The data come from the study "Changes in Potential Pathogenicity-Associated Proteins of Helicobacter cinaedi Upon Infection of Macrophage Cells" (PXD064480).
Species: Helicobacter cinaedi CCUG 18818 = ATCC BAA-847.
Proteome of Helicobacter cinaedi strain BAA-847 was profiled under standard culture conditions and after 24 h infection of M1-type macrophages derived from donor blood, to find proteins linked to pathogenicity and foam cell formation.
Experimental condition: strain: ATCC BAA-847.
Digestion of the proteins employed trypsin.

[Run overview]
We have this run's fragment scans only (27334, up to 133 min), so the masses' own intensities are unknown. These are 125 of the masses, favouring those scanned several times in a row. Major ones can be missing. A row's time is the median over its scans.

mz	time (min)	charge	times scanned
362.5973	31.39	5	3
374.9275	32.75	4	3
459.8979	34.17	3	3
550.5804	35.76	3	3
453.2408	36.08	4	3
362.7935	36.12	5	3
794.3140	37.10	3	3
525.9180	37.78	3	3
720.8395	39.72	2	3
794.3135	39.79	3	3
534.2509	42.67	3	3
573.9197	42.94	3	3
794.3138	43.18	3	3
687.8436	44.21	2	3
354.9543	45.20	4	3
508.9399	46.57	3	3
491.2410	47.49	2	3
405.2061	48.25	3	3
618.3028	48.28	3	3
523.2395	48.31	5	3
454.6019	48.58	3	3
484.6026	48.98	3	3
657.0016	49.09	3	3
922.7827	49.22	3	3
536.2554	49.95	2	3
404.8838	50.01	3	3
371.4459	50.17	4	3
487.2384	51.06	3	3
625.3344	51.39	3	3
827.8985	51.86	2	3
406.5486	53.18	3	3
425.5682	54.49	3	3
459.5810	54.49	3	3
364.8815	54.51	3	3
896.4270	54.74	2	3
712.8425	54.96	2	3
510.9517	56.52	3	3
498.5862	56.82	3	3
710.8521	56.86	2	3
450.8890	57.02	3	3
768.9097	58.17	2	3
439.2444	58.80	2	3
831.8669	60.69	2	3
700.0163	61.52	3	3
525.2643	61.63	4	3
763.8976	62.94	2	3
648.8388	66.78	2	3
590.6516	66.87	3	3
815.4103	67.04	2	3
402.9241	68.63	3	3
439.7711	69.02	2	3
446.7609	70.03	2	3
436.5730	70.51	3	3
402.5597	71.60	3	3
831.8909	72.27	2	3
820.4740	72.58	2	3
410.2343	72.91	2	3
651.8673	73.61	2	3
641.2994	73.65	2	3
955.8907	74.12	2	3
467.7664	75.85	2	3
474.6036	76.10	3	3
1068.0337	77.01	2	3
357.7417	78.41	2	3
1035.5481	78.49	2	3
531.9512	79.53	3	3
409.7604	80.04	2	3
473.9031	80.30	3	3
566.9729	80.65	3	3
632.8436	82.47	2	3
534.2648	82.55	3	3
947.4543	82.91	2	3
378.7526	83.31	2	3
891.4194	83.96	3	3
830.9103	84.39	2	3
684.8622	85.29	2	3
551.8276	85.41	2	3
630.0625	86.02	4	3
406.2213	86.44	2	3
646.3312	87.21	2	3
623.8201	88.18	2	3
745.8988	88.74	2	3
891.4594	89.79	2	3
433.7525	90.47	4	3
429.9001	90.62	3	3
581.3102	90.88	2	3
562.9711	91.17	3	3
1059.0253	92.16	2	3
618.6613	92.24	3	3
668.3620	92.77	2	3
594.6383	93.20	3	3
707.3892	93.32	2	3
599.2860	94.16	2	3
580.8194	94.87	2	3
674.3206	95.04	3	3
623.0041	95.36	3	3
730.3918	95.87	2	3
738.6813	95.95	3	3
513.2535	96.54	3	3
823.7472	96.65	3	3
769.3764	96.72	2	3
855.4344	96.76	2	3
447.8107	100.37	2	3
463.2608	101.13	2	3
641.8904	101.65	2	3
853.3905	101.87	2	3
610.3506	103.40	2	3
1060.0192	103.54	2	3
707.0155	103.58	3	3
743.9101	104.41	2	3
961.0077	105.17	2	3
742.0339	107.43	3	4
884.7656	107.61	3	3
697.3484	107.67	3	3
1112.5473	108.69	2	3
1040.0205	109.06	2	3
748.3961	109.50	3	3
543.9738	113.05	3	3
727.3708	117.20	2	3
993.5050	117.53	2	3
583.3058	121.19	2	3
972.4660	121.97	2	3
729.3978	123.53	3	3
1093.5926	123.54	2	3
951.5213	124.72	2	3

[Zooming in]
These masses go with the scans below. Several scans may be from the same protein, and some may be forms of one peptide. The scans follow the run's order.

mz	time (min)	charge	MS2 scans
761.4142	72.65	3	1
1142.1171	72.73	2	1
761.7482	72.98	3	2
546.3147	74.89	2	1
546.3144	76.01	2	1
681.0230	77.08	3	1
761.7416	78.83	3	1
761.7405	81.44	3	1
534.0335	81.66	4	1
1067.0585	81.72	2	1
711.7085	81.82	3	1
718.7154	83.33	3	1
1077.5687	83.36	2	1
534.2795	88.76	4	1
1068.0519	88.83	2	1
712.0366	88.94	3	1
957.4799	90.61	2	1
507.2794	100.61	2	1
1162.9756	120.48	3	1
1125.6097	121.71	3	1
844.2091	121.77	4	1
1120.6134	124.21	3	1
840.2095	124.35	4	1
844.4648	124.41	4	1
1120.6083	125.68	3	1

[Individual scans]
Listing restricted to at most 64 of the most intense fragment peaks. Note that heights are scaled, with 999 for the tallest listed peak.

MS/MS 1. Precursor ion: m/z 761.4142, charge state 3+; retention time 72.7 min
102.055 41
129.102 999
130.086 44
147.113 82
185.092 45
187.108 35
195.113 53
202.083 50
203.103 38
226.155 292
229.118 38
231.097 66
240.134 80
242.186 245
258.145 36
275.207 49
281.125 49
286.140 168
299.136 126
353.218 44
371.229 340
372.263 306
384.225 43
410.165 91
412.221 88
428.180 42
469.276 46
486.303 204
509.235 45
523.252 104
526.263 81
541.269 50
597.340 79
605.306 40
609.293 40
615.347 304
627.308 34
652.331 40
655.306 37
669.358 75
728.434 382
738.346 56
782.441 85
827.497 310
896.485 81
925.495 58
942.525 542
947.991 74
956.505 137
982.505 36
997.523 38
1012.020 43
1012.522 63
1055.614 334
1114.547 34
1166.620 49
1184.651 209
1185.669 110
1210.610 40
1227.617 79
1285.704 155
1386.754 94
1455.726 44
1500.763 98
Ion assignments: 147.113 y1+ +K, 275.207 y2+ +K, 372.263 y3+ +P, 486.303 y4+ +N, 615.347 y5+ +E, 728.434 y6+ +I, 827.497 y7+ +V, 942.525 y8+ +D, 1055.614 y9+ +L, 1184.651 y10+ +E, 1285.704 y11+ +T, 1386.754 y12+ +T, 956.505 y17++, 242.186 b2+ +IK, 371.229 b3+ +E, 669.358 b6+ +PSN, 782.441 b7+ +L, 896.485 b8+ +N, 997.523 b9+ +T, 1227.617 b11+ +TE, 1455.726 b13+ +LD, 129.102 y1-H2O+, 130.086 y1-NH3+, 469.276 y4-NH3+, 597.340 y5-H2O+, 925.495 y8-NH3+, 947.991 y17-NH3++, 1012.020 y18-H2O++, 1012.522 y18-NH3++, 353.218 b3-H2O+, 652.331 b6-NH3+, 1210.610 b11-NH3+, 605.306 b11-H2O++, 185.092 int. PS, 202.083 int. SN, 203.103 int. TT, 226.155 int. PK, 229.118 int. LD, 231.097 int. TE, 240.134 int. KE-H2O, 258.145 int. KE, 281.125 int. PSN-H2O, 299.136 int. PSN, 412.221 int. PSNL, 428.180 int. EPSN, 526.263 int. PSNLN, 627.308 int. PSNLNT, 102.055 Imm-E
Interpretation: IKEPSNLNTTELDVIENPKK - 99%

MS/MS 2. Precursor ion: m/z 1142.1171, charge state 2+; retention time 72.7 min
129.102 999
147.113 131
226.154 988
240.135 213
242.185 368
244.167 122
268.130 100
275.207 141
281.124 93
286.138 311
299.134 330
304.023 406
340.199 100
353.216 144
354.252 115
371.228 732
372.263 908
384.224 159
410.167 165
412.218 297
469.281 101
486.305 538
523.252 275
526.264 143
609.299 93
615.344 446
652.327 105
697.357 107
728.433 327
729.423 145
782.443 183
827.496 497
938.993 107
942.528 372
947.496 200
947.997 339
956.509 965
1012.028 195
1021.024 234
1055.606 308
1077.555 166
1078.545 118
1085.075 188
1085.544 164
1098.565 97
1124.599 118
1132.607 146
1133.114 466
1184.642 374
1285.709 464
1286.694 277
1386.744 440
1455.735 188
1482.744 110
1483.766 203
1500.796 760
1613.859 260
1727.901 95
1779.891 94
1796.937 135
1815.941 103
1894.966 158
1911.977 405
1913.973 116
Ion assignments: 147.113 y1+ +K, 275.207 y2+ +K, 372.263 y3+ +P, 486.305 y4+ +N, 615.344 y5+ +E, 728.433 y6+ +I, 827.496 y7+ +V, 942.528 y8+ +D, 1055.606 y9+ +L, 1184.642 y10+ +E, 1285.709 y11+ +T, 1386.744 y12+ +T, 1500.796 y13+ +N, 1613.859 y14+ +L, 1727.901 y15+ +N, 1911.977 y17+ +PS, 956.509 y17++, 1021.024 y18++ +E, 1085.075 y19++ +K, 242.185 b2+ +IK, 371.228 b3+ +E, 782.443 b7+, 1098.565 b10+ +NTT, 1455.735 b13+ +ELD, 1796.937 b16+ +VIE, 129.102 y1-H2O+, 354.252 y3-H2O+, 469.281 y4-NH3+, 1483.766 y13-NH3+, 1894.966 y17-NH3+, 947.496 y17-H2O++, 947.997 y17-NH3++, 1012.028 y18-H2O++, 353.216 b3-H2O+, 652.327 b6-NH3+, 1779.891 b16-NH3+, 1132.607 prec-H2O++, 1133.114 prec-NH3++, 226.154 int. PK, 281.124 int. PSN-H2O, 299.134 int. PSN, 340.199 int. NPK, 412.218 int. PSNL, 526.264 int. PSNLN
Interpretation: IKEPSNLNTTELDVIENPKK picked at isotope +1 - 99%

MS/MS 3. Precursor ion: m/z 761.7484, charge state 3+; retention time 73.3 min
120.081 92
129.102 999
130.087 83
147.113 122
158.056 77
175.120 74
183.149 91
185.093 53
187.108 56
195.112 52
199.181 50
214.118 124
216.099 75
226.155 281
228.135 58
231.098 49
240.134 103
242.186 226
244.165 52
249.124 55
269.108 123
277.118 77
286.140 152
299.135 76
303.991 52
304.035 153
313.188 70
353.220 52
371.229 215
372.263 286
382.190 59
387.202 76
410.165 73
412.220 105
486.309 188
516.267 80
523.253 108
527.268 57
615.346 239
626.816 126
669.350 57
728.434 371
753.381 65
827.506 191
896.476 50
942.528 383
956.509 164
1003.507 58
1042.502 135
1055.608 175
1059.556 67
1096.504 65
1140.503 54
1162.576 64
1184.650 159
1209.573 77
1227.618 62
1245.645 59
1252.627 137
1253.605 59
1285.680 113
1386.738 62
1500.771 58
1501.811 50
Ion assignments: 147.113 y1+ +K, 372.263 y3+ +PK, 486.309 y4+ +N, 615.346 y5+ +E, 728.434 y6+ +I, 827.506 y7+ +V, 942.528 y8+ +D, 1055.608 y9+ +L, 1184.650 y10+ +E, 1285.680 y11+ +T, 1386.738 y12+ +T, 1500.771 y13+ +N, 956.509 y17++, 242.186 b2+ +IK, 371.229 b3+ +E, 669.350 b6+ +PSN, 896.476 b8+ +LN, 1227.618 b11+ +TTE, 129.102 y1-H2O+, 130.087 y1-NH3+, 353.220 b3-H2O+, 1059.556 b19-H2O++, 185.093 int. PS, 216.099 int. NT, 226.155 int. PK, 228.135 int. NL, 231.098 int. TE, 299.135 int. PSN, 412.220 int. PSNL
Interpretation: IKEPSNLNTTELDVIENPKK picked at isotope +1 - 99%

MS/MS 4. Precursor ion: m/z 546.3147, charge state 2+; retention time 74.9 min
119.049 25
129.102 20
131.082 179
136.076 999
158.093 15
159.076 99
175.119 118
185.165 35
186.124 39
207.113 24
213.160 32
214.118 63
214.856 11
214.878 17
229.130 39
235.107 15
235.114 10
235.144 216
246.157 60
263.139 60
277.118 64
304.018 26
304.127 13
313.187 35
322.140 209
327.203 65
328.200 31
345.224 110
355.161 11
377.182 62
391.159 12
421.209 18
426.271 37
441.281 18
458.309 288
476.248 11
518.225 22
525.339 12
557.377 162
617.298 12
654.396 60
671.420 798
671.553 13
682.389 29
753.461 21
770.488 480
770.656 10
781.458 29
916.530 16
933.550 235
Ion assignments: 175.119 y1+ +R, 246.157 y2+ +A, 345.224 y3+ +V, 458.309 y4+ +L, 557.377 y5+ +V, 671.420 y6+ +N, 770.488 y7+ +V, 933.550 y8+ +Y, 159.076 b2+ +SA, 322.140 b3+ +Y, 421.209 b4+ +V, 158.093 y1-NH3+, 229.130 y2-NH3+, 328.200 y3-NH3+, 441.281 y4-NH3+, 654.396 y6-NH3+, 753.461 y7-NH3+, 916.530 y8-NH3+, 304.127 b3-H2O+, 518.225 b5-NH3+, 617.298 b6-NH3+, 131.082 a2+, 185.165 int. VL-CO, 186.124 int. VN-CO, 207.113 int. AY-CO, 213.160 int. VL, 214.118 int. VN, 235.107 int. AY, 235.144 int. YV-CO, 263.139 int. YV, 313.187 int. VNV, 327.203 int. NVL, 377.182 int. YVN, 426.271 int. VNVL, 476.248 int. YVNV, 136.076 Imm-Y
Interpretation: SAYVNVLVAR - 99%

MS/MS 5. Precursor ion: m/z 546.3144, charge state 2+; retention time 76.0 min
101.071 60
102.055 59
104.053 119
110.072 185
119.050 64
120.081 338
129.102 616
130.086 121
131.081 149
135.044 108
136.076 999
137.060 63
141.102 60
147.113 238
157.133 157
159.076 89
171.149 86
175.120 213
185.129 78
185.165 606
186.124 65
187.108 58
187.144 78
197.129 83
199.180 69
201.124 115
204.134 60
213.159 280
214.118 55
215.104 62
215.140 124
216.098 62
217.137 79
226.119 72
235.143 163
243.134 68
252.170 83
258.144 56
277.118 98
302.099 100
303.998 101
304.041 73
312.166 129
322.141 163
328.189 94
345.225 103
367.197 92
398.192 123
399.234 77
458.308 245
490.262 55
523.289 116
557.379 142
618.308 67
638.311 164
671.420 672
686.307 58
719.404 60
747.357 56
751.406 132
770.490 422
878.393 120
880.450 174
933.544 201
Same precursor as scan 4. Shared peaks include that scan's b3+, y1+, y3+, y4+, y5+, y6+, y7+ and y8+.
Ion assignments: 175.120 y1+ +R, 345.225 y3+ +VA, 458.308 y4+ +L, 557.379 y5+ +V, 671.420 y6+ +N, 770.490 y7+ +V, 933.544 y8+ +Y, 159.076 b2+ +SA, 322.141 b3+ +Y, 131.081 a2+, 136.076 Imm-Y
Interpretation: SAYVNVLVAR - 99%

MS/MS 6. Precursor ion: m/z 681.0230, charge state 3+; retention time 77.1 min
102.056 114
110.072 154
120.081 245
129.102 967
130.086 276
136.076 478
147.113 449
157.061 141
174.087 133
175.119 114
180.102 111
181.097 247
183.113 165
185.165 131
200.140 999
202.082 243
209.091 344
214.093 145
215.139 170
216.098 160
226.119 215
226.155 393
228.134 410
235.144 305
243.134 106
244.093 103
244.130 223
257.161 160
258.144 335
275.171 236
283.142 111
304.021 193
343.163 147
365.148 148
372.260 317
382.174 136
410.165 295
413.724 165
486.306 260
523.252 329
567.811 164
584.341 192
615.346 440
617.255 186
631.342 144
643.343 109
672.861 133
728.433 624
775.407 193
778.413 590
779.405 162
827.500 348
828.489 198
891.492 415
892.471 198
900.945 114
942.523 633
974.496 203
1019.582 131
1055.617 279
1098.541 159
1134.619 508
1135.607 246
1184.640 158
Compared with scan 1, this peptide measures about 241.17 Da lighter. Shared peaks include scan 1's y3+, y4+, y5+, y6+, y7+, y8+, y9+ and y10+.
Ion assignments: 147.113 y1+ +K, 372.260 y3+ +PK, 486.306 y4+ +N, 615.346 y5+ +E, 728.433 y6+ +I, 827.500 y7+ +V, 942.523 y8+ +D, 1055.617 y9+ +L, 1184.640 y10+ +E, 643.343 y11++ +T, 129.102 y1-H2O+, 130.086 y1-NH3+, 235.144 y4-NH3++, 209.091 b2-H2O+, 410.165 b4-H2O+, 523.252 b5-H2O+, 102.056 a1+
Interpretation: EPSNLNTTELDVIENPKK - 99%

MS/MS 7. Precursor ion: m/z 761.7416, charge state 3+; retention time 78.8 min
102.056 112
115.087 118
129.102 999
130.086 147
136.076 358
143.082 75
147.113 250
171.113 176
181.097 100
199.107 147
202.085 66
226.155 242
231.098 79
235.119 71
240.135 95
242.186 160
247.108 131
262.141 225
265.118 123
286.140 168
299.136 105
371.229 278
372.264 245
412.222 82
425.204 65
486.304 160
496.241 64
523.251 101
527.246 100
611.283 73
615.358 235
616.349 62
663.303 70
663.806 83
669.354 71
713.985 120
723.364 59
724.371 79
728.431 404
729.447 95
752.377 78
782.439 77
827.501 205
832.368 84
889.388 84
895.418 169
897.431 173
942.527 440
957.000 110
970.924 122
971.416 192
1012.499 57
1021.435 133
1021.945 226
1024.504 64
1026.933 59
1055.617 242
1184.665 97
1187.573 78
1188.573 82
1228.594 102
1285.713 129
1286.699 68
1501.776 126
Compared with scan 1, this peptide measures about 0.98 Da heavier. Recurring here: scan 1's y3+, y4+, y6+, y7+, y8+, y9+, y10+ and y11+. Shifted by that mass, divided by the ion's charge: that scan's b11+ to 1228.594, y17++ to 957.000.
Ion assignments: 147.113 y1+ +K, 372.264 y3+ +PK, 486.304 y4+ +N, 728.431 y6+ +IE, 827.501 y7+ +V, 942.527 y8+ +D, 1055.617 y9+ +L, 1184.665 y10+ +E, 1285.713 y11+ +T, 1501.776 y13+ +N(deam)T, 957.000 y17++, 242.186 b2+ +IK, 371.229 b3+ +E, 669.354 b6+ +PSN, 782.439 b7+ +L, 1228.594 b11+, 129.102 y1-H2O+, 130.086 y1-NH3+, 1012.499 y18-H2O++, 299.136 int. PSN, 412.222 int. PSNL, 527.246 int. PSNLN(deam), 102.056 Imm-E
Interpretation: IKEPSNLN(deam)TTELDVIENPKK - 95%

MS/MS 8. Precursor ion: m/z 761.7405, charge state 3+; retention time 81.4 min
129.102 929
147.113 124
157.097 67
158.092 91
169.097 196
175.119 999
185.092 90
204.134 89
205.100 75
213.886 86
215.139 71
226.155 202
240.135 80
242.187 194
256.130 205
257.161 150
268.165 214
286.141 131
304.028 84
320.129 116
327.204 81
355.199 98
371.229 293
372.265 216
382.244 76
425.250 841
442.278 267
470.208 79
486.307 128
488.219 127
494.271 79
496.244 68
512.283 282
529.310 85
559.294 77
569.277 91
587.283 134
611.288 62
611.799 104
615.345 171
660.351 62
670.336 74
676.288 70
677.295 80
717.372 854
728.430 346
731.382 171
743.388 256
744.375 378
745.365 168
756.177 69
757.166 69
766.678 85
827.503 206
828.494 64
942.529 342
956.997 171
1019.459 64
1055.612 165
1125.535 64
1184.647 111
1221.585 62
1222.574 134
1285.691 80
Same precursor as scan 7, but 3 min later. A modification may sit on another residue here, which would move the fragments between the two sites. Recurring here: that scan's y4+, y6+, y7+, y8+, y9+, y10+, y11+ and y17++.
Ion assignments: 147.113 y1+ +K, 372.265 y3+ +PK, 486.307 y4+ +N, 615.345 y5+ +E, 728.430 y6+ +I, 827.503 y7+ +V, 942.529 y8+ +D, 1055.612 y9+ +L, 1184.647 y10+ +E, 1285.691 y11+ +T, 956.997 y17++, 242.187 b2+ +IK, 371.229 b3+ +E, 670.336 b6+ +PSN(deam), 129.102 y1-H2O+, 355.199 int. KEP
Interpretation: IKEPSN(deam)LNTTELDVIENPKK - 85% / IKEPSNLN(deam)TTELDVIENPKK - 10%

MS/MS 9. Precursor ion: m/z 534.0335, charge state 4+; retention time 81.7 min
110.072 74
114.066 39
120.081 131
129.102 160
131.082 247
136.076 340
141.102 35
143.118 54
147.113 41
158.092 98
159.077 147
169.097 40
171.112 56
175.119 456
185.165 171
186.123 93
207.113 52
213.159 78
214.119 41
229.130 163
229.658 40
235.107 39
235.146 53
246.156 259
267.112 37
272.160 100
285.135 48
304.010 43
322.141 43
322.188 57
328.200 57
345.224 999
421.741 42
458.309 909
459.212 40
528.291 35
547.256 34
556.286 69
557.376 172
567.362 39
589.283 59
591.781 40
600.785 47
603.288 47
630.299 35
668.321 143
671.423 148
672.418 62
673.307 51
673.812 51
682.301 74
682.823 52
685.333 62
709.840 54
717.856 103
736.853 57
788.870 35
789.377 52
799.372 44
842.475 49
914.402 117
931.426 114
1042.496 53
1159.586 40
Against scan 4, the neutral mass is about 1041.49 Da heavier. Recurring here: scan 4's b2+, y1+, y2+, y3+, y4+, y5+ and y6+.
Ion assignments: 175.119 y1+ +R, 246.156 y2+ +A, 345.224 y3+ +V, 458.309 y4+ +L, 229.658 y4++, 557.376 y5+ +V, 671.423 y6+ +N, 159.077 b2+ +SA, 272.160 b3+ +I, 556.286 b5+ +FH, 685.333 b6+ +E, 799.372 b7+ +N, 914.402 b8+ +D, 1042.496 b9+ +K, 600.785 b11++ +SA, 788.870 b14++ +YVN, 158.092 y1-NH3+, 229.130 y2-NH3+, 328.200 y3-NH3+, 591.781 b11-H2O++, 673.307 b12-H2O++, 131.082 a2+, 528.291 a5+, 143.118 int. VA-CO, 171.112 int. VA, 185.165 int. VL-CO, 186.123 int. VN-CO, 207.113 int. AY-CO, 213.159 int. VL, 214.119 int. VN, 235.107 int. AY, 285.135 int. FH, 322.141 int. SAY, 110.072 Imm-H, 120.081 Imm-F, 136.076 Imm-Y, 673.812 b12-H2O++ isotope, 789.377 b14++ isotope
Interpretation: SAIFHENDKSAYVNVLVAR - 99%

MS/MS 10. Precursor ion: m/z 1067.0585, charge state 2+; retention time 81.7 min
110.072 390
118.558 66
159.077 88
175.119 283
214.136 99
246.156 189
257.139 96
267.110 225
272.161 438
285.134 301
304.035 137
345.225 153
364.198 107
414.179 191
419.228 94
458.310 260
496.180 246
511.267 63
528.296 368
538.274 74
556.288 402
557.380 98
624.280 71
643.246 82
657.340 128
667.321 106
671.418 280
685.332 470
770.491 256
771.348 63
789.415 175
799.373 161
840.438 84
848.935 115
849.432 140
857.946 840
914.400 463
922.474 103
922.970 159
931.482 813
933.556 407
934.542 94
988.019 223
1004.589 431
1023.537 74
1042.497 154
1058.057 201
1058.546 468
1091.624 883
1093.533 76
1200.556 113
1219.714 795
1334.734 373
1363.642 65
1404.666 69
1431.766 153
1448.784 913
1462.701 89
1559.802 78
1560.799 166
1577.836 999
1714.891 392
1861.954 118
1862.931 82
Same neutral mass as scan 9, in a different charge state and at about the same time. Shared peaks include that scan's b8+, b9+, y1+, y2+, y3+, y4+, y5+ and y6+.
Ion assignments: 175.119 y1+ +R, 246.156 y2+ +A, 345.225 y3+ +V, 458.310 y4+ +L, 557.380 y5+ +V, 671.418 y6+ +N, 770.491 y7+ +V, 933.556 y8+ +Y, 1004.589 y9+ +A, 1091.624 y10+ +S, 1219.714 y11+ +K, 1334.734 y12+ +D, 1448.784 y13+ +N, 1577.836 y14+ +E, 789.415 y14++, 1714.891 y15+ +H, 857.946 y15++, 1861.954 y16+ +F, 931.482 y16++, 988.019 y17++ +I, 1023.537 y18++ +A, 159.077 b2+ +SA, 272.161 b3+ +I, 419.228 b4+ +F, 556.288 b5+ +H, 685.332 b6+ +E, 799.373 b7+ +N, 914.400 b8+ +D, 1042.497 b9+ +K, 1200.556 b11+ +SA, 1363.642 b12+ +Y, 1462.701 b13+ +V, 1431.766 y13-NH3+, 1559.802 y14-H2O+, 1560.799 y14-NH3+, 848.935 y15-H2O++, 849.432 y15-NH3++, 922.474 y16-H2O++, 922.970 y16-NH3++, 538.274 b5-H2O+, 667.321 b6-H2O+, 528.296 a5+, 657.340 a6+, 1058.057 prec-H2O++, 1058.546 prec-NH3++, 257.139 int. FH-CO, 267.110 int. HE, 285.134 int. FH, 414.179 int. FHE, 496.180 int. HEND, 110.072 Imm-H
Interpretation: SAIFHENDKSAYVNVLVAR - 99%

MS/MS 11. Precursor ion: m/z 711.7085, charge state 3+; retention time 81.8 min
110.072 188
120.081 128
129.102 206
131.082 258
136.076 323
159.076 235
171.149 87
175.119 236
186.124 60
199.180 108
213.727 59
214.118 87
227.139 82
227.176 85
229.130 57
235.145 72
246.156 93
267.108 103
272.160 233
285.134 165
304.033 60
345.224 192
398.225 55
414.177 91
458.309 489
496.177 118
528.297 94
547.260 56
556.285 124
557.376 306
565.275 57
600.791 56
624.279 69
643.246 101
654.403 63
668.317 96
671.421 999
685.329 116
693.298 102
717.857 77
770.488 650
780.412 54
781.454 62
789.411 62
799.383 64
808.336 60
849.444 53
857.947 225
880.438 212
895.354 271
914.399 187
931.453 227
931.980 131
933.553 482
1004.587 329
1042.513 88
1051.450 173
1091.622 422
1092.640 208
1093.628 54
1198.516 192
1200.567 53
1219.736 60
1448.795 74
Same neutral mass as scan 9, at another charge and at about the same time. The peaks in common include that scan's b8+, b11++, y1+, y2+, y3+, y4+, y5+ and y6+.
Ion assignments: 175.119 y1+ +R, 246.156 y2+ +A, 345.224 y3+ +V, 458.309 y4+ +L, 557.376 y5+ +V, 671.421 y6+ +N, 770.488 y7+ +V, 933.553 y8+ +Y, 1004.587 y9+ +A, 1091.622 y10+ +S, 1448.795 y13+ +NDK, 789.411 y14++ +E, 857.947 y15++ +H, 159.076 b2+ +SA, 272.160 b3+ +I, 556.285 b5+ +FH, 685.329 b6+ +E, 914.399 b8+ +ND, 1200.567 b11+ +KSA, 600.791 b11++, 229.130 y2-NH3+, 780.412 y14-H2O++, 131.082 a2+, 186.124 int. VN-CO, 214.118 int. VN, 267.108 int. HE, 285.134 int. FH, 414.177 int. FHE, 496.177 int. HEND, 110.072 Imm-H, 120.081 Imm-F, 136.076 Imm-Y
Interpretation: SAIFHENDKSAYVNVLVAR - 99%

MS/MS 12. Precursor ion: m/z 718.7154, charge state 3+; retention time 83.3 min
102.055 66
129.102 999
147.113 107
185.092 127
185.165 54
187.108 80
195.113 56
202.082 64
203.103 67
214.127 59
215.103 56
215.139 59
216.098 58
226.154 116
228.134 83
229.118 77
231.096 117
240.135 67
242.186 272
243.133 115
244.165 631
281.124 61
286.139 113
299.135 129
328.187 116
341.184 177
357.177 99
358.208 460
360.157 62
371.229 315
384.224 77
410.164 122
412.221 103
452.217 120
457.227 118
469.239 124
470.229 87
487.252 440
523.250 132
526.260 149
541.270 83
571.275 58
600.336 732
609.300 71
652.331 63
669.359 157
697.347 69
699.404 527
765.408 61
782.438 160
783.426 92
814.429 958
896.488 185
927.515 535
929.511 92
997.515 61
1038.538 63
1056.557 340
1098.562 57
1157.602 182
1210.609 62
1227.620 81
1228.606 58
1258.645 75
Relative to scan 1, this peptide measures about 128.10 Da lighter. The peaks in common include scan 1's b2+, b3+, b6+, b7+, b8+, b11+ and y1+. Shifted by that mass: that scan's y3+ to 244.165 (y2+ here), y4+ to 358.208 (y3+ here), y5+ to 487.252 (y4+ here), y6+ to 600.336 (y5+ here), y7+ to 699.404 (y6+ here).
Ion assignments: 147.113 y1+ +K, 244.165 y2+ +P, 358.208 y3+ +N, 487.252 y4+ +E, 600.336 y5+ +I, 699.404 y6+ +V, 814.429 y7+ +D, 927.515 y8+ +L, 1056.557 y9+ +E, 1157.602 y10+ +T, 1258.645 y11+ +T, 242.186 b2+ +IK, 371.229 b3+ +E, 669.359 b6+ +PSN, 782.438 b7+ +L, 896.488 b8+ +N, 1227.620 b11+ +TTE, 129.102 y1-H2O+, 226.154 y2-H2O+, 341.184 y3-NH3+, 469.239 y4-H2O+, 470.229 y4-NH3+, 1038.538 y9-H2O+, 652.331 b6-NH3+, 765.408 b7-NH3+, 185.092 int. PS, 187.108 int. DV-CO, 202.082 int. SN, 203.103 int. TT, 215.103 int. DV, 215.139 int. EL-CO, 216.098 int. NT, 228.134 int. NL, 229.118 int. LD, 231.096 int. TE, 243.133 int. EL, 281.124 int. PSN-H2O, 299.135 int. PSN, 328.187 int. LDV, 357.177 int. IEN, 412.221 int. PSNL, 457.227 int. ELDV, 526.260 int. PSNLN, 102.055 Imm-E
Interpretation: IKEPSNLNTTELDVIENPK - 99%

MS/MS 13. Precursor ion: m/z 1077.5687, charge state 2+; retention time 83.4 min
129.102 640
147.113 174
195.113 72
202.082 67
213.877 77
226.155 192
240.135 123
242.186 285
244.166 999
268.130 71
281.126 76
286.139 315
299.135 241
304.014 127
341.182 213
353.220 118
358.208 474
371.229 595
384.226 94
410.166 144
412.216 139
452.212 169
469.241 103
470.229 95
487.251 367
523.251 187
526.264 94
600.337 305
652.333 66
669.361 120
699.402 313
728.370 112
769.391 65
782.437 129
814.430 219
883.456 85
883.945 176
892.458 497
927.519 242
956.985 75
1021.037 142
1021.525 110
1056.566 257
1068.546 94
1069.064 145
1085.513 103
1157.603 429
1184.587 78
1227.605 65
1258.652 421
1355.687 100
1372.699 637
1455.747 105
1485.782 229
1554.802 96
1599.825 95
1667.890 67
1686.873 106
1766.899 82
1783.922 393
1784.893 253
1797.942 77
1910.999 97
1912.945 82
Same neutral mass as scan 12, at another charge and at about the same time. Shared peaks include scan 12's y4+, y5+, y6+, y7+, y8+, y9+, y10+ and y11+.
Ion assignments: 147.113 y1+ +K, 244.166 y2+ +P, 358.208 y3+ +N, 487.251 y4+ +E, 600.337 y5+ +I, 699.402 y6+ +V, 814.430 y7+ +D, 927.519 y8+ +L, 1056.566 y9+ +E, 1157.603 y10+ +T, 1258.652 y11+ +T, 1372.699 y12+ +N, 1485.782 y13+ +L, 1599.825 y14+ +N, 1686.873 y15+ +S, 1783.922 y16+ +P, 892.458 y16++, 1912.945 y17+ +E, 956.985 y17++, 1021.037 y18++ +K, 242.186 b2+ +IK, 371.229 b3+ +E, 669.361 b6+ +PSN, 782.437 b7+ +L, 1455.747 b13+, 728.370 b13++, 1554.802 b14+ +V, 1667.890 b15+ +I, 129.102 y1-H2O+, 226.155 y2-H2O+, 341.182 y3-NH3+, 469.241 y4-H2O+, 470.229 y4-NH3+, 1355.687 y12-NH3+, 1766.899 y16-NH3+, 883.456 y16-H2O++, 883.945 y16-NH3++, 353.220 b3-H2O+, 652.333 b6-NH3+, 769.391 b14-NH3++, 1069.064 prec-NH3++, 202.082 int. SN, 281.126 int. PSN-H2O, 299.135 int. PSN, 412.216 int. PSNL, 526.264 int. PSNLN
Interpretation: IKEPSNLNTTELDVIENPK - 99%

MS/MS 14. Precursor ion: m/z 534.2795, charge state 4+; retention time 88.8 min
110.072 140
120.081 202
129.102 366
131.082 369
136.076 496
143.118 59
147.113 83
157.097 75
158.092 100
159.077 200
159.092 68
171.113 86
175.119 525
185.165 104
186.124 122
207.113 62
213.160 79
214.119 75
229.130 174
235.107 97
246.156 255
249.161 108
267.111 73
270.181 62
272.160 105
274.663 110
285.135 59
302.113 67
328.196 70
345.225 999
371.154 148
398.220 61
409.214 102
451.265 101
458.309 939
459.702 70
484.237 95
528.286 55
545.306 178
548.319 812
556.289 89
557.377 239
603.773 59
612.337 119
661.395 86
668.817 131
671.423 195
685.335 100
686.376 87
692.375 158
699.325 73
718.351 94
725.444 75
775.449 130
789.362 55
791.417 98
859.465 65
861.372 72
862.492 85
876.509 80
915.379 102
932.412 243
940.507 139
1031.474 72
Against scan 9, the neutral mass is about 0.98 Da heavier. The peaks in common include that scan's b5+, b6+, y1+, y2+, y3+, y4+, y5+ and y6+. Shifted by that mass, divided by the ion's charge: that scan's b8+ to 915.379, b14++ to 789.362.
Ion assignments: 175.119 y1+ +R, 246.156 y2+ +A, 345.225 y3+ +V, 458.309 y4+ +L, 557.377 y5+ +V, 671.423 y6+ +N, 159.077 b2+ +SA, 272.160 b3+ +I, 556.289 b5+ +FH, 685.335 b6+ +E, 915.379 b8+ +N(deam)D, 789.362 b14++, 158.092 y1-NH3+, 229.130 y2-NH3+, 328.196 y3-NH3+, 131.082 a2+, 143.118 int. VA-CO, 171.113 int. VA, 185.165 int. VL-CO, 186.124 int. VN-CO, 207.113 int. AY-CO, 213.160 int. VL, 214.119 int. VN, 235.107 int. AY, 267.111 int. HE, 285.135 int. FH, 398.220 int. IFH, 110.072 Imm-H, 120.081 Imm-F, 136.076 Imm-Y
Interpretation: SAIFHEN(deam)DKSAYVNVLVAR - 90%

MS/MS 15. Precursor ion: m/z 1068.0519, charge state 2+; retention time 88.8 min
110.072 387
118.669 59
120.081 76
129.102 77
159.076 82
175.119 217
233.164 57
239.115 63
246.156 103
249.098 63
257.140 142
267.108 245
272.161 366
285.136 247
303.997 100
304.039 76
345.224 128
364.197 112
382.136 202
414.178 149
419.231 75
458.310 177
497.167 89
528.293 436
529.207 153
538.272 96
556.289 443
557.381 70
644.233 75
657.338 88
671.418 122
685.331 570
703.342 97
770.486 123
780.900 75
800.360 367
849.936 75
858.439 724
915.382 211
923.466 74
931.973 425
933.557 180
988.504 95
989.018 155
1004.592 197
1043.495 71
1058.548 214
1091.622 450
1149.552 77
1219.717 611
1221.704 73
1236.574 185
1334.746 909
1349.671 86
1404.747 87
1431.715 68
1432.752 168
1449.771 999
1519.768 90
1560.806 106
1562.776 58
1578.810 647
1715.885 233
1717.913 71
Ion assignments: 175.119 y1+ +R, 246.156 y2+ +A, 345.224 y3+ +V, 458.310 y4+ +L, 557.381 y5+ +V, 671.418 y6+ +N, 770.486 y7+ +V, 933.557 y8+ +Y, 1004.592 y9+ +A, 1091.622 y10+ +S, 1219.717 y11+ +K, 1334.746 y12+ +D, 1449.771 y13+ +N(deam), 1578.810 y14+ +E, 1715.885 y15+ +H, 858.439 y15++, 931.973 y16++ +F, 159.076 b2+ +SA, 272.161 b3+ +I, 419.231 b4+ +F, 556.289 b5+ +H, 685.331 b6+ +E, 800.360 b7+ +N(deam), 915.382 b8+ +D, 1432.752 y13-NH3+, 1560.806 y14-H2O+, 780.900 y14-H2O++, 849.936 y15-NH3++, 923.466 y16-NH3++, 538.272 b5-H2O+, 528.293 a5+, 657.338 a6+, 1058.548 prec-H2O++, 239.115 int. HE-CO, 249.098 int. HE-H2O, 257.140 int. FH-CO, 267.108 int. HE, 285.136 int. FH, 382.136 int. HEN(deam), 414.178 int. FHE, 497.167 int. HEN(deam)D, 529.207 int. FHEN(deam), 110.072 Imm-H, 120.081 Imm-F
Interpretation: SAIFHEN(deam)DKSAYVNVLVAR picked at isotope +1 - 90%

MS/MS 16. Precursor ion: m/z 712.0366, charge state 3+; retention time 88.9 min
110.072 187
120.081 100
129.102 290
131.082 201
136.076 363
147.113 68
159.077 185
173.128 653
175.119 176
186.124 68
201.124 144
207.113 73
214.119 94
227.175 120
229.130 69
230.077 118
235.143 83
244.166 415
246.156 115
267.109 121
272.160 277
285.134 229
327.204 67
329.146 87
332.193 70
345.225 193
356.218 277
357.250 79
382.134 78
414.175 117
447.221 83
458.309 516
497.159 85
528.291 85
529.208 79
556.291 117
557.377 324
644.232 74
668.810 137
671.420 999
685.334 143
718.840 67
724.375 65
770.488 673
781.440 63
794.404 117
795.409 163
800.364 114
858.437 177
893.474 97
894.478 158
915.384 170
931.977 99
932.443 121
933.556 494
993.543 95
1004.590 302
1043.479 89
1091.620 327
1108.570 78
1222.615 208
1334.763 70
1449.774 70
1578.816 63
Same neutral mass as scan 14, at another charge and at about the same time. The peaks in common include that scan's b6+, b8+, y1+, y2+, y3+, y4+, y5+ and y6+.
Ion assignments: 175.119 y1+ +R, 246.156 y2+ +A, 345.225 y3+ +V, 458.309 y4+ +L, 557.377 y5+ +V, 671.420 y6+ +N, 770.488 y7+ +V, 933.556 y8+ +Y, 1004.590 y9+ +A, 1091.620 y10+ +S, 1449.774 y13+ +N(deam)DK, 1578.816 y14+ +E, 858.437 y15++ +H, 931.977 y16++ +F, 159.077 b2+ +SA, 272.160 b3+ +I, 556.291 b5+ +FH, 685.334 b6+ +E, 800.364 b7+ +N(deam), 915.384 b8+ +D, 1043.479 b9+ +K, 229.130 y2-NH3+, 131.082 a2+, 244.166 a3+, 528.291 a5+, 186.124 int. VN-CO, 214.119 int. VN, 267.109 int. HE, 285.134 int. FH, 327.204 int. NVL, 382.134 int. HEN(deam), 414.175 int. FHE, 529.208 int. FHEN(deam), 110.072 Imm-H, 120.081 Imm-F, 136.076 Imm-Y
Interpretation: SAIFHEN(deam)DKSAYVNVLVAR - 99%

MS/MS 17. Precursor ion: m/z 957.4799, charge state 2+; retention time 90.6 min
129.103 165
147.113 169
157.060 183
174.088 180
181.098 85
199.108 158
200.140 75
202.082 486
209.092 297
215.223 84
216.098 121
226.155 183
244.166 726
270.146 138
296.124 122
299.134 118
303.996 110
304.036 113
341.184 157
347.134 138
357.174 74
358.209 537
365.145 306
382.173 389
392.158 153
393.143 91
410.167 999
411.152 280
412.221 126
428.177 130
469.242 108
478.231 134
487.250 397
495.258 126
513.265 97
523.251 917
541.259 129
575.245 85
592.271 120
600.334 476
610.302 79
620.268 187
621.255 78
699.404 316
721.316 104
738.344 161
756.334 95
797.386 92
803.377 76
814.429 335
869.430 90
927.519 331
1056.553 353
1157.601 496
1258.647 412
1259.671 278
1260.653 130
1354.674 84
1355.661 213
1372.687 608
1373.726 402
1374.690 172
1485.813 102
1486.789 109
Ion assignments: 147.113 y1+ +K, 244.166 y2+ +P, 358.209 y3+ +N, 487.250 y4+ +E, 600.334 y5+ +I, 699.404 y6+ +V, 814.429 y7+ +D, 927.519 y8+ +L, 1056.553 y9+ +E, 1157.601 y10+ +T, 1258.647 y11+ +T, 1372.687 y12+ +N, 428.177 b4+, 541.259 b5+ +L, 129.103 y1-H2O+, 226.155 y2-H2O+, 341.184 y3-NH3+, 469.242 y4-H2O+, 1354.674 y12-H2O+, 1355.661 y12-NH3+, 209.092 b2-H2O+, 296.124 b3-H2O+, 410.167 b4-H2O+, 411.152 b4-NH3+, 523.251 b5-H2O+, 738.344 b7-H2O+, 199.108 a2+, 513.265 a5+, 174.088 int. SN-CO, 202.082 int. SN, 216.098 int. NT, 299.134 int. PSN, 357.174 int. IEN, 412.221 int. PSNL
Interpretation: EPSNLNTTELDVIENPK picked at isotope +1 - 99%

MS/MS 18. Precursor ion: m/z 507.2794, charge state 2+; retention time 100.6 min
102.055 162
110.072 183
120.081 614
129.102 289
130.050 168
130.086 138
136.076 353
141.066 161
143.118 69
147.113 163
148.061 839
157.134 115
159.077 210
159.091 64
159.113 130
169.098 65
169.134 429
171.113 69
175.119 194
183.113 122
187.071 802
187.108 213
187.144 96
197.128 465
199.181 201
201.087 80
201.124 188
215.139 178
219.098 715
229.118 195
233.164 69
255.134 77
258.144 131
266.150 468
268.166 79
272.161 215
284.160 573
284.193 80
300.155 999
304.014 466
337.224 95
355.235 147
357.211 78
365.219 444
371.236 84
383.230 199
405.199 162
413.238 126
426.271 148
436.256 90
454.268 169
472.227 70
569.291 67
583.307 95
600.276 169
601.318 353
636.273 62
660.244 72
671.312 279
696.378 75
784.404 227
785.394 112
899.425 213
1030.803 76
Ion assignments: 148.061 y1+ +E, 219.098 y2+ +A, 405.199 y4+ +SV, 601.318 y6+ +PV, 187.071 b2+ +GE, 300.155 b3+ +I, 413.238 b4+ +I, 130.050 y1-H2O+, 201.087 y2-H2O+, 583.307 y6-H2O+, 159.077 a2+, 272.161 a3+, 258.144 int. SVA, 266.150 int. PVS-H2O, 284.160 int. PVS, 357.211 int. VSVA, 383.230 int. PVSV, 454.268 int. PVSVA, 102.055 Imm-E
Interpretation: GEIIPVSVAE - 99%

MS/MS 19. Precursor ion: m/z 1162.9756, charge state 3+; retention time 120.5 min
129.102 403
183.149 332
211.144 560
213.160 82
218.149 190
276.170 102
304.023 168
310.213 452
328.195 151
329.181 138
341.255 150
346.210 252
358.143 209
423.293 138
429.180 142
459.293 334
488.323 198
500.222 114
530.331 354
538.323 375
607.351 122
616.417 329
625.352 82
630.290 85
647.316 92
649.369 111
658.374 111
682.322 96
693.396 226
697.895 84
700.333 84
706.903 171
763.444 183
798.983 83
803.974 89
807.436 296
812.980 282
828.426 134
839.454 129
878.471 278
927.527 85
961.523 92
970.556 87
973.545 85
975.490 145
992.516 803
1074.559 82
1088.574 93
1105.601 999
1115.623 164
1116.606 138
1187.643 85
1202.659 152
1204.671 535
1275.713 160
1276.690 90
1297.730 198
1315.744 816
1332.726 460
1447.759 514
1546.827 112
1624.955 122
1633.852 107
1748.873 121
Ion assignments: 218.149 y2+ +AK, 346.210 y3+ +Q, 459.293 y4+ +L, 530.331 y5+ +A, 693.396 y6+ +Y, 807.436 y7+ +N, 878.471 y8+ +A, 992.516 y9+ +N, 1105.601 y10+ +I, 1204.671 y11+ +V, 1275.713 y12+ +A, 1332.726 y13+ +G, 1447.759 y14+ +D, 1546.827 y15+ +V, 1633.852 y16+ +S, 1748.873 y17+ +D, 341.255 b3+ +KIV, 488.323 b4+ +F, 616.417 b5+ +K, 973.545 b8+ +PME, 1115.623 b10+ +AA, 1202.659 b11+ +S, 1315.744 b12+ +L, 658.374 b12++, 706.903 b13++ +P, 763.444 b14++ +L, 1624.955 b15+ +V, 812.980 b15++, 970.556 b18++ +LDS, 129.102 y1-H2O+, 328.195 y3-H2O+, 329.181 y3-NH3+, 975.490 y9-NH3+, 1088.574 y10-NH3+, 1187.643 y11-NH3+, 1297.730 b12-H2O+, 649.369 b12-H2O++, 697.895 b13-H2O++, 803.974 b15-H2O++, 183.149 int. LP-CO, 211.144 int. LP, 213.160 int. IV, 276.170 int. FK, 310.213 int. PLV, 358.143 int. PME, 423.293 int. LPLV, 429.180 int. PMEA, 538.323 int. PLVLD, 625.352 int. PLVLDS
Interpretation: KIVFKPMEAASLPLVLDSVDGAVINANYALQAK picked at isotope +1 - 99%

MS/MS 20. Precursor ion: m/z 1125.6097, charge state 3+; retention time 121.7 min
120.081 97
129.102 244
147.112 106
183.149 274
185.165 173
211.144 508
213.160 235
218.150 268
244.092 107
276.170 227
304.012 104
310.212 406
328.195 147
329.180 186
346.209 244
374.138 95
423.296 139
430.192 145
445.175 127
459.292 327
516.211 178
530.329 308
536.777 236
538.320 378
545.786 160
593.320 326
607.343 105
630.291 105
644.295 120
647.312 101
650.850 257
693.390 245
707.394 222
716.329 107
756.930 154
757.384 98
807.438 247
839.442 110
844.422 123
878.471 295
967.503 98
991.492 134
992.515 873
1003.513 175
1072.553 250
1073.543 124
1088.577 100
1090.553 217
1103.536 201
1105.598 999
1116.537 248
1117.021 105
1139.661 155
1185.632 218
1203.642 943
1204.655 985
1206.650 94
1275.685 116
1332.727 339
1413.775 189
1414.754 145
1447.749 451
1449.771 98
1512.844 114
Ion assignments: 147.112 y1+ +K, 218.150 y2+ +A, 346.209 y3+ +Q, 459.292 y4+ +L, 530.329 y5+ +A, 693.390 y6+ +Y, 807.438 y7+ +N, 878.471 y8+ +A, 992.515 y9+ +N, 1105.598 y10+ +I, 1204.655 y11+ +V, 1332.727 y13+ +GA, 1447.749 y14+ +D, 213.160 b2+ +IV, 1090.553 b10+, 545.786 b10++, 1203.642 b11+ +L, 650.850 b12++ +P, 1413.775 b13+ +L, 707.394 b13++, 1512.844 b14+ +V, 756.930 b14++, 129.102 y1-H2O+, 328.195 y3-H2O+, 329.180 y3-NH3+, 1088.577 y10-NH3+, 844.422 b7-NH3+, 1072.553 b10-H2O+, 1073.543 b10-NH3+, 536.777 b10-H2O++, 1185.632 b11-H2O+, 593.320 b11-H2O++, 185.165 a2+, 183.149 int. LP-CO, 211.144 int. LP, 244.092 int. DGA, 276.170 int. FK, 310.212 int. PLV, 374.138 int. PM(ox)E, 423.296 int. LPLV, 445.175 int. PM(ox)EA, 516.211 int. PM(ox)EAA, 538.320 int. PLVLD, 120.081 Imm-F
Interpretation: IVFKPM(ox)EAASLPLVLDSVDGAVINANYALQAK picked at isotope +1 - 99%

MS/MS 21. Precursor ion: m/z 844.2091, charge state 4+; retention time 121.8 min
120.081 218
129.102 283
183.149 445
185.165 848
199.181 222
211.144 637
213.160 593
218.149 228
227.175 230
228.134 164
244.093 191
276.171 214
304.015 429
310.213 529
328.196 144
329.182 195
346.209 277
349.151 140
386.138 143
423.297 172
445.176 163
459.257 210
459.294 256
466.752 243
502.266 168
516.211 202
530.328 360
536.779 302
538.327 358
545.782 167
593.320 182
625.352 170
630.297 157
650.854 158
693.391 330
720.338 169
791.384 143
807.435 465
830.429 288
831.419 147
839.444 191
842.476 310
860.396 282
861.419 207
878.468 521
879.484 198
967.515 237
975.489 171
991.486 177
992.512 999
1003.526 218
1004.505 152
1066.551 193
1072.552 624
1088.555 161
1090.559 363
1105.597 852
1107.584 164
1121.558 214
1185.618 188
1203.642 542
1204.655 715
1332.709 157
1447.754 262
Ion assignments: 218.149 y2+ +AK, 346.209 y3+ +Q, 459.294 y4+ +L, 530.328 y5+ +A, 693.391 y6+ +Y, 807.435 y7+ +N, 878.468 y8+ +A, 992.512 y9+ +N, 1105.597 y10+ +I, 1204.655 y11+ +V, 1447.754 y14+ +DGA, 213.160 b2+ +IV, 466.752 b8++, 1003.526 b9+ +A, 502.266 b9++, 1090.559 b10+ +S, 545.782 b10++, 1203.642 b11+ +L, 650.854 b12++ +P, 129.102 y1-H2O+, 328.196 y3-H2O+, 329.182 y3-NH3+, 975.489 y9-NH3+, 1072.552 b10-H2O+, 536.779 b10-H2O++, 593.320 b11-H2O++, 185.165 a2+, 183.149 int. LP-CO, 211.144 int. LP, 228.134 int. IN, 244.093 int. DGA, 276.171 int. FK, 310.213 int. PLV, 349.151 int. ANY, 423.297 int. LPLV, 445.176 int. PM(ox)EA, 516.211 int. PM(ox)EAA, 625.352 int. PLVLDS, 120.081 Imm-F
Interpretation: IVFKPM(ox)EAASLPLVLDSVDGAVINANYALQAK - 99%

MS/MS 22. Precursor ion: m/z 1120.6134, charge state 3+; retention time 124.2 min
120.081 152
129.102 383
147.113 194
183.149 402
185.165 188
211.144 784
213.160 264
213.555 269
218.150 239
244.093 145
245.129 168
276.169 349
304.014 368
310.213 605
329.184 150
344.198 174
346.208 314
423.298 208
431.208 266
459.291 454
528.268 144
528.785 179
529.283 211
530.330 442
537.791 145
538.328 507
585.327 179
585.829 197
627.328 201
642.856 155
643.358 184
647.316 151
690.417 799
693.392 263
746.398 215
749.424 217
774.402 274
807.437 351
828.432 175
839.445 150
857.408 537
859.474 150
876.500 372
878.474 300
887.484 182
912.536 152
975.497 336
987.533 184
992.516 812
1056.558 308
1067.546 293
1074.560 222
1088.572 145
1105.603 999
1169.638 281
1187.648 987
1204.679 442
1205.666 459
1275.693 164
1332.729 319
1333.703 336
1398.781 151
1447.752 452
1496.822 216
Ion assignments: 147.113 y1+ +K, 218.150 y2+ +A, 346.208 y3+ +Q, 459.291 y4+ +L, 530.330 y5+ +A, 693.392 y6+ +Y, 807.437 y7+ +N, 878.474 y8+ +A, 992.516 y9+ +N, 1105.603 y10+ +I, 1204.679 y11+ +V, 1275.693 y12+ +A, 1332.729 y13+ +G, 1447.752 y14+ +D, 213.160 b2+ +IV, 987.533 b9+, 1074.560 b10+ +S, 537.791 b10++, 1187.648 b11+ +L, 642.856 b12++ +P, 129.102 y1-H2O+, 329.184 y3-NH3+, 975.497 y9-NH3+, 1088.572 y10-NH3+, 828.432 b7-NH3+, 1056.558 b10-H2O+, 528.785 b10-H2O++, 1169.638 b11-H2O+, 585.327 b11-H2O++, 185.165 a2+, 183.149 int. LP-CO, 211.144 int. LP, 244.093 int. DGA, 276.169 int. FK, 310.213 int. PLV, 423.298 int. LPLV, 120.081 Imm-F, 529.283 b10-H2O++ isotope, 585.829 b11-H2O++ isotope, 643.358 b12++ isotope
Interpretation: IVFKPMEAASLPLVLDSVDGAVINANYALQAK picked at isotope +2 - 99%

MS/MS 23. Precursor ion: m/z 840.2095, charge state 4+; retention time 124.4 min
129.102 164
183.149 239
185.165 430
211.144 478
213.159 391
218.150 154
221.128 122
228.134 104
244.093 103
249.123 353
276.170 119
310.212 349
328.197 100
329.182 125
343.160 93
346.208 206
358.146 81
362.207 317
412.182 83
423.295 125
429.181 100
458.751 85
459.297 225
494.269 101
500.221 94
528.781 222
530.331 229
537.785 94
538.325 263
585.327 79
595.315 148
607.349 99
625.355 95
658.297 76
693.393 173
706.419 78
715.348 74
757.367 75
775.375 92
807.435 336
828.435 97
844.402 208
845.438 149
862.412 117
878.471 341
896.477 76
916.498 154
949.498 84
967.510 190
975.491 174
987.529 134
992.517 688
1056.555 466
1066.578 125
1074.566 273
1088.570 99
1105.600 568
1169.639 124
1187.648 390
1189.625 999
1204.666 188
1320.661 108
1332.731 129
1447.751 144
Relative to scan 21, this peptide measures about 16.00 Da lighter. Shared peaks include that scan's y5+, y6+, y7+, y8+, y9+, y10+, y11+ and y14+. Shifted by that mass, divided by the ion's charge: scan 21's b8++ to 458.751, b9+ to 987.529, b9++ to 494.269, b10+ to 1074.566, b10++ to 537.785.
Ion assignments: 218.150 y2+ +AK, 346.208 y3+ +Q, 459.297 y4+ +L, 530.331 y5+ +A, 693.393 y6+ +Y, 807.435 y7+ +N, 878.471 y8+ +A, 992.517 y9+ +N, 1105.600 y10+ +I, 1204.666 y11+ +V, 1332.731 y13+ +GA, 1447.751 y14+ +D, 213.159 b2+ +IV, 916.498 b8+, 458.751 b8++, 987.529 b9+ +A, 494.269 b9++, 1074.566 b10+ +S, 537.785 b10++, 1187.648 b11+ +L, 129.102 y1-H2O+, 328.197 y3-H2O+, 329.182 y3-NH3+, 975.491 y9-NH3+, 1088.570 y10-NH3+, 828.435 b7-NH3+, 1056.555 b10-H2O+, 528.781 b10-H2O++, 1169.639 b11-H2O+, 585.327 b11-H2O++, 185.165 a2+, 183.149 int. LP-CO, 211.144 int. LP, 228.134 int. IN, 244.093 int. DGA, 276.170 int. FK, 310.212 int. PLV, 343.160 int. VDGA, 358.146 int. PME, 423.295 int. LPLV, 429.181 int. PMEA, 500.221 int. PMEAA, 538.325 int. PLVLD, 625.355 int. PLVLDS
Interpretation: IVFKPMEAASLPLVLDSVDGAVINANYALQAK - 99%

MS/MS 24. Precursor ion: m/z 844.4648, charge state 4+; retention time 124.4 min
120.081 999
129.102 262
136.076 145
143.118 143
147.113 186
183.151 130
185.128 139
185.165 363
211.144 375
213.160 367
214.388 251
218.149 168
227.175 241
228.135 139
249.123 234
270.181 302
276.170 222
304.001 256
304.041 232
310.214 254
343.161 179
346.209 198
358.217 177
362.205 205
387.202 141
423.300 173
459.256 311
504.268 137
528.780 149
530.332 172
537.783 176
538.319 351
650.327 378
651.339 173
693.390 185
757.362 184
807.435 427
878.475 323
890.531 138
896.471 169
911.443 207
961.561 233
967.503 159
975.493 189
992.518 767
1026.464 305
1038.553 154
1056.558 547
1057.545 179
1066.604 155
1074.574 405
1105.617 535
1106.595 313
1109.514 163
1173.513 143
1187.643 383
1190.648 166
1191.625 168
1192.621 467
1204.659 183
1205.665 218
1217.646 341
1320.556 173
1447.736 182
Ion assignments: 147.113 y1+ +K, 218.149 y2+ +A, 346.209 y3+ +Q, 530.332 y5+ +AL, 693.390 y6+ +Y, 807.435 y7+ +N, 878.475 y8+ +A, 992.518 y9+ +N, 1105.617 y10+ +I, 1204.659 y11+ +V, 1447.736 y14+ +DGA, 213.160 b2+ +IV, 1074.574 b10+, 537.783 b10++, 1187.643 b11+ +L, 129.102 y1-H2O+, 975.493 y9-NH3+, 1056.558 b10-H2O+, 1057.545 b10-NH3+, 528.780 b10-H2O++, 185.165 a2+, 185.128 int. AL, 228.135 int. IN, 276.170 int. FK, 343.161 int. VDGA, 120.081 Imm-F, 136.076 Imm-Y, 1205.665 y11+ isotope
Interpretation: IVFKPMEAASLP(ox)LVLDSVDGAVINANYALQAK picked at isotope +1 - 85%

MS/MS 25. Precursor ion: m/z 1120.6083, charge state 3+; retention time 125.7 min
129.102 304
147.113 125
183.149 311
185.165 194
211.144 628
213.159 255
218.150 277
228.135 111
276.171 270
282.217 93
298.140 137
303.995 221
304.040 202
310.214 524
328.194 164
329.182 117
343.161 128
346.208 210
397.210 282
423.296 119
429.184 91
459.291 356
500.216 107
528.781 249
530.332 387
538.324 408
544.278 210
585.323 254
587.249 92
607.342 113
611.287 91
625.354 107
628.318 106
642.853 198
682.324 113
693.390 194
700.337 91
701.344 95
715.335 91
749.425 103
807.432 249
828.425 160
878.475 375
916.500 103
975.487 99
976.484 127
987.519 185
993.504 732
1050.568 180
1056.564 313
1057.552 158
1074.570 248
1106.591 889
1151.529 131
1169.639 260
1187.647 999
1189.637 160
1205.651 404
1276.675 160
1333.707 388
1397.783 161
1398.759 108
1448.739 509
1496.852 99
Ion assignments: 147.113 y1+ +K, 218.150 y2+ +A, 346.208 y3+ +Q, 459.291 y4+ +L, 530.332 y5+ +A, 693.390 y6+ +Y, 807.432 y7+ +N, 878.475 y8+ +A, 993.504 y9+ +N(deam), 1106.591 y10+ +I, 1205.651 y11+ +V, 1276.675 y12+ +A, 1333.707 y13+ +G, 1448.739 y14+ +D, 213.159 b2+ +IV, 916.500 b8+, 987.519 b9+ +A, 1074.570 b10+ +S, 1187.647 b11+ +L, 642.853 b12++ +P, 1397.783 b13+ +L, 1496.852 b14+ +V, 129.102 y1-H2O+, 329.182 y3-NH3+, 976.484 y9-NH3+, 828.425 b7-NH3+, 1056.564 b10-H2O+, 1057.552 b10-NH3+, 528.781 b10-H2O++, 1169.639 b11-H2O+, 585.323 b11-H2O++, 185.165 a2+, 183.149 int. LP-CO, 211.144 int. LP, 228.135 int. GAV, 276.171 int. FK, 310.214 int. PLV, 343.161 int. VDGA, 423.296 int. LPLV, 500.216 int. PMEAA, 538.324 int. PLVLD, 587.249 int. PMEAAS, 625.354 int. PLVLDS
Interpretation: IVFKPMEAASLPLVLDSVDGAVIN(deam)ANYALQAK picked at isotope +1 - 90%

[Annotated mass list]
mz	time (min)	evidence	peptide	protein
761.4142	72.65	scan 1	IKEPSNLNTTELDVIENPKK	Lipoprotein (A0AAI8QI34)
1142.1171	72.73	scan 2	IKEPSNLNTTELDVIENPKK picked at isotope +1	Lipoprotein (A0AAI8QI34)
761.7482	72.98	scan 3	IKEPSNLNTTELDVIENPKK picked at isotope +1	Lipoprotein (A0AAI8QI34)
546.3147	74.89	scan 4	SAYVNVLVAR	Lipoprotein (A0AAI8QI34)
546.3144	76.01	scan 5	SAYVNVLVAR	Lipoprotein (A0AAI8QI34)
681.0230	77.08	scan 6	EPSNLNTTELDVIENPKK	Lipoprotein (A0AAI8QI34)
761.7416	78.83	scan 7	IKEPSNLN(deam)TTELDVIENPKK	Lipoprotein (A0AAI8QI34)
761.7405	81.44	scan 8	IKEPSN(deam)LNTTELDVIENPKK (site uncertain)	Lipoprotein (A0AAI8QI34)
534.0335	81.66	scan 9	SAIFHENDKSAYVNVLVAR	Lipoprotein (A0AAI8QI34)
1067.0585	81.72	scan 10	SAIFHENDKSAYVNVLVAR	Lipoprotein (A0AAI8QI34)
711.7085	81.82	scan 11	SAIFHENDKSAYVNVLVAR	Lipoprotein (A0AAI8QI34)
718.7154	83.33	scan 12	IKEPSNLNTTELDVIENPK	Lipoprotein (A0AAI8QI34)
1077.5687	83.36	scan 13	IKEPSNLNTTELDVIENPK	Lipoprotein (A0AAI8QI34)
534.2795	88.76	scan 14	SAIFHEN(deam)DKSAYVNVLVAR	Lipoprotein (A0AAI8QI34)
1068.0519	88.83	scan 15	SAIFHEN(deam)DKSAYVNVLVAR picked at isotope +1	Lipoprotein (A0AAI8QI34)
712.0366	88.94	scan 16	SAIFHEN(deam)DKSAYVNVLVAR	Lipoprotein (A0AAI8QI34)
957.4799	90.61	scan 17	EPSNLNTTELDVIENPK picked at isotope +1	Lipoprotein (A0AAI8QI34)
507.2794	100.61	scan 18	GEIIPVSVAE	Lipoprotein (A0AAI8QI34)
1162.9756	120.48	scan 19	KIVFKPMEAASLPLVLDSVDGAVINANYALQAK picked at isotope +1	Lipoprotein (A0AAI8QI34)
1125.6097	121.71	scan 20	IVFKPM(ox)EAASLPLVLDSVDGAVINANYALQAK picked at isotope +1	Lipoprotein (A0AAI8QI34)
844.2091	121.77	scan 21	IVFKPM(ox)EAASLPLVLDSVDGAVINANYALQAK	Lipoprotein (A0AAI8QI34)
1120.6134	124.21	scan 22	IVFKPMEAASLPLVLDSVDGAVINANYALQAK picked at isotope +2	Lipoprotein (A0AAI8QI34)
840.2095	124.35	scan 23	IVFKPMEAASLPLVLDSVDGAVINANYALQAK	Lipoprotein (A0AAI8QI34)
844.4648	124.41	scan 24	IVFKPMEAASLP(ox)LVLDSVDGAVINANYALQAK picked at isotope +1	Lipoprotein (A0AAI8QI34)
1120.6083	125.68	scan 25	IVFKPMEAASLPLVLDSVDGAVIN(deam)ANYALQAK picked at isotope +1	Lipoprotein (A0AAI8QI34)

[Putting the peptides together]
- Scans 1, 2, 3, 4, 5, 6, 7, 8, 9, 10, 11, 12, 13, 14, 15, 16, 17, 18, 19, 20, 21, 22, 23, 24 and 25: 9 peptides of Lipoprotein (HCBAA847_2157, A0AAI8QI34). These scans cover residues 161-212, 217-235 and 266-275 of its 275 residues.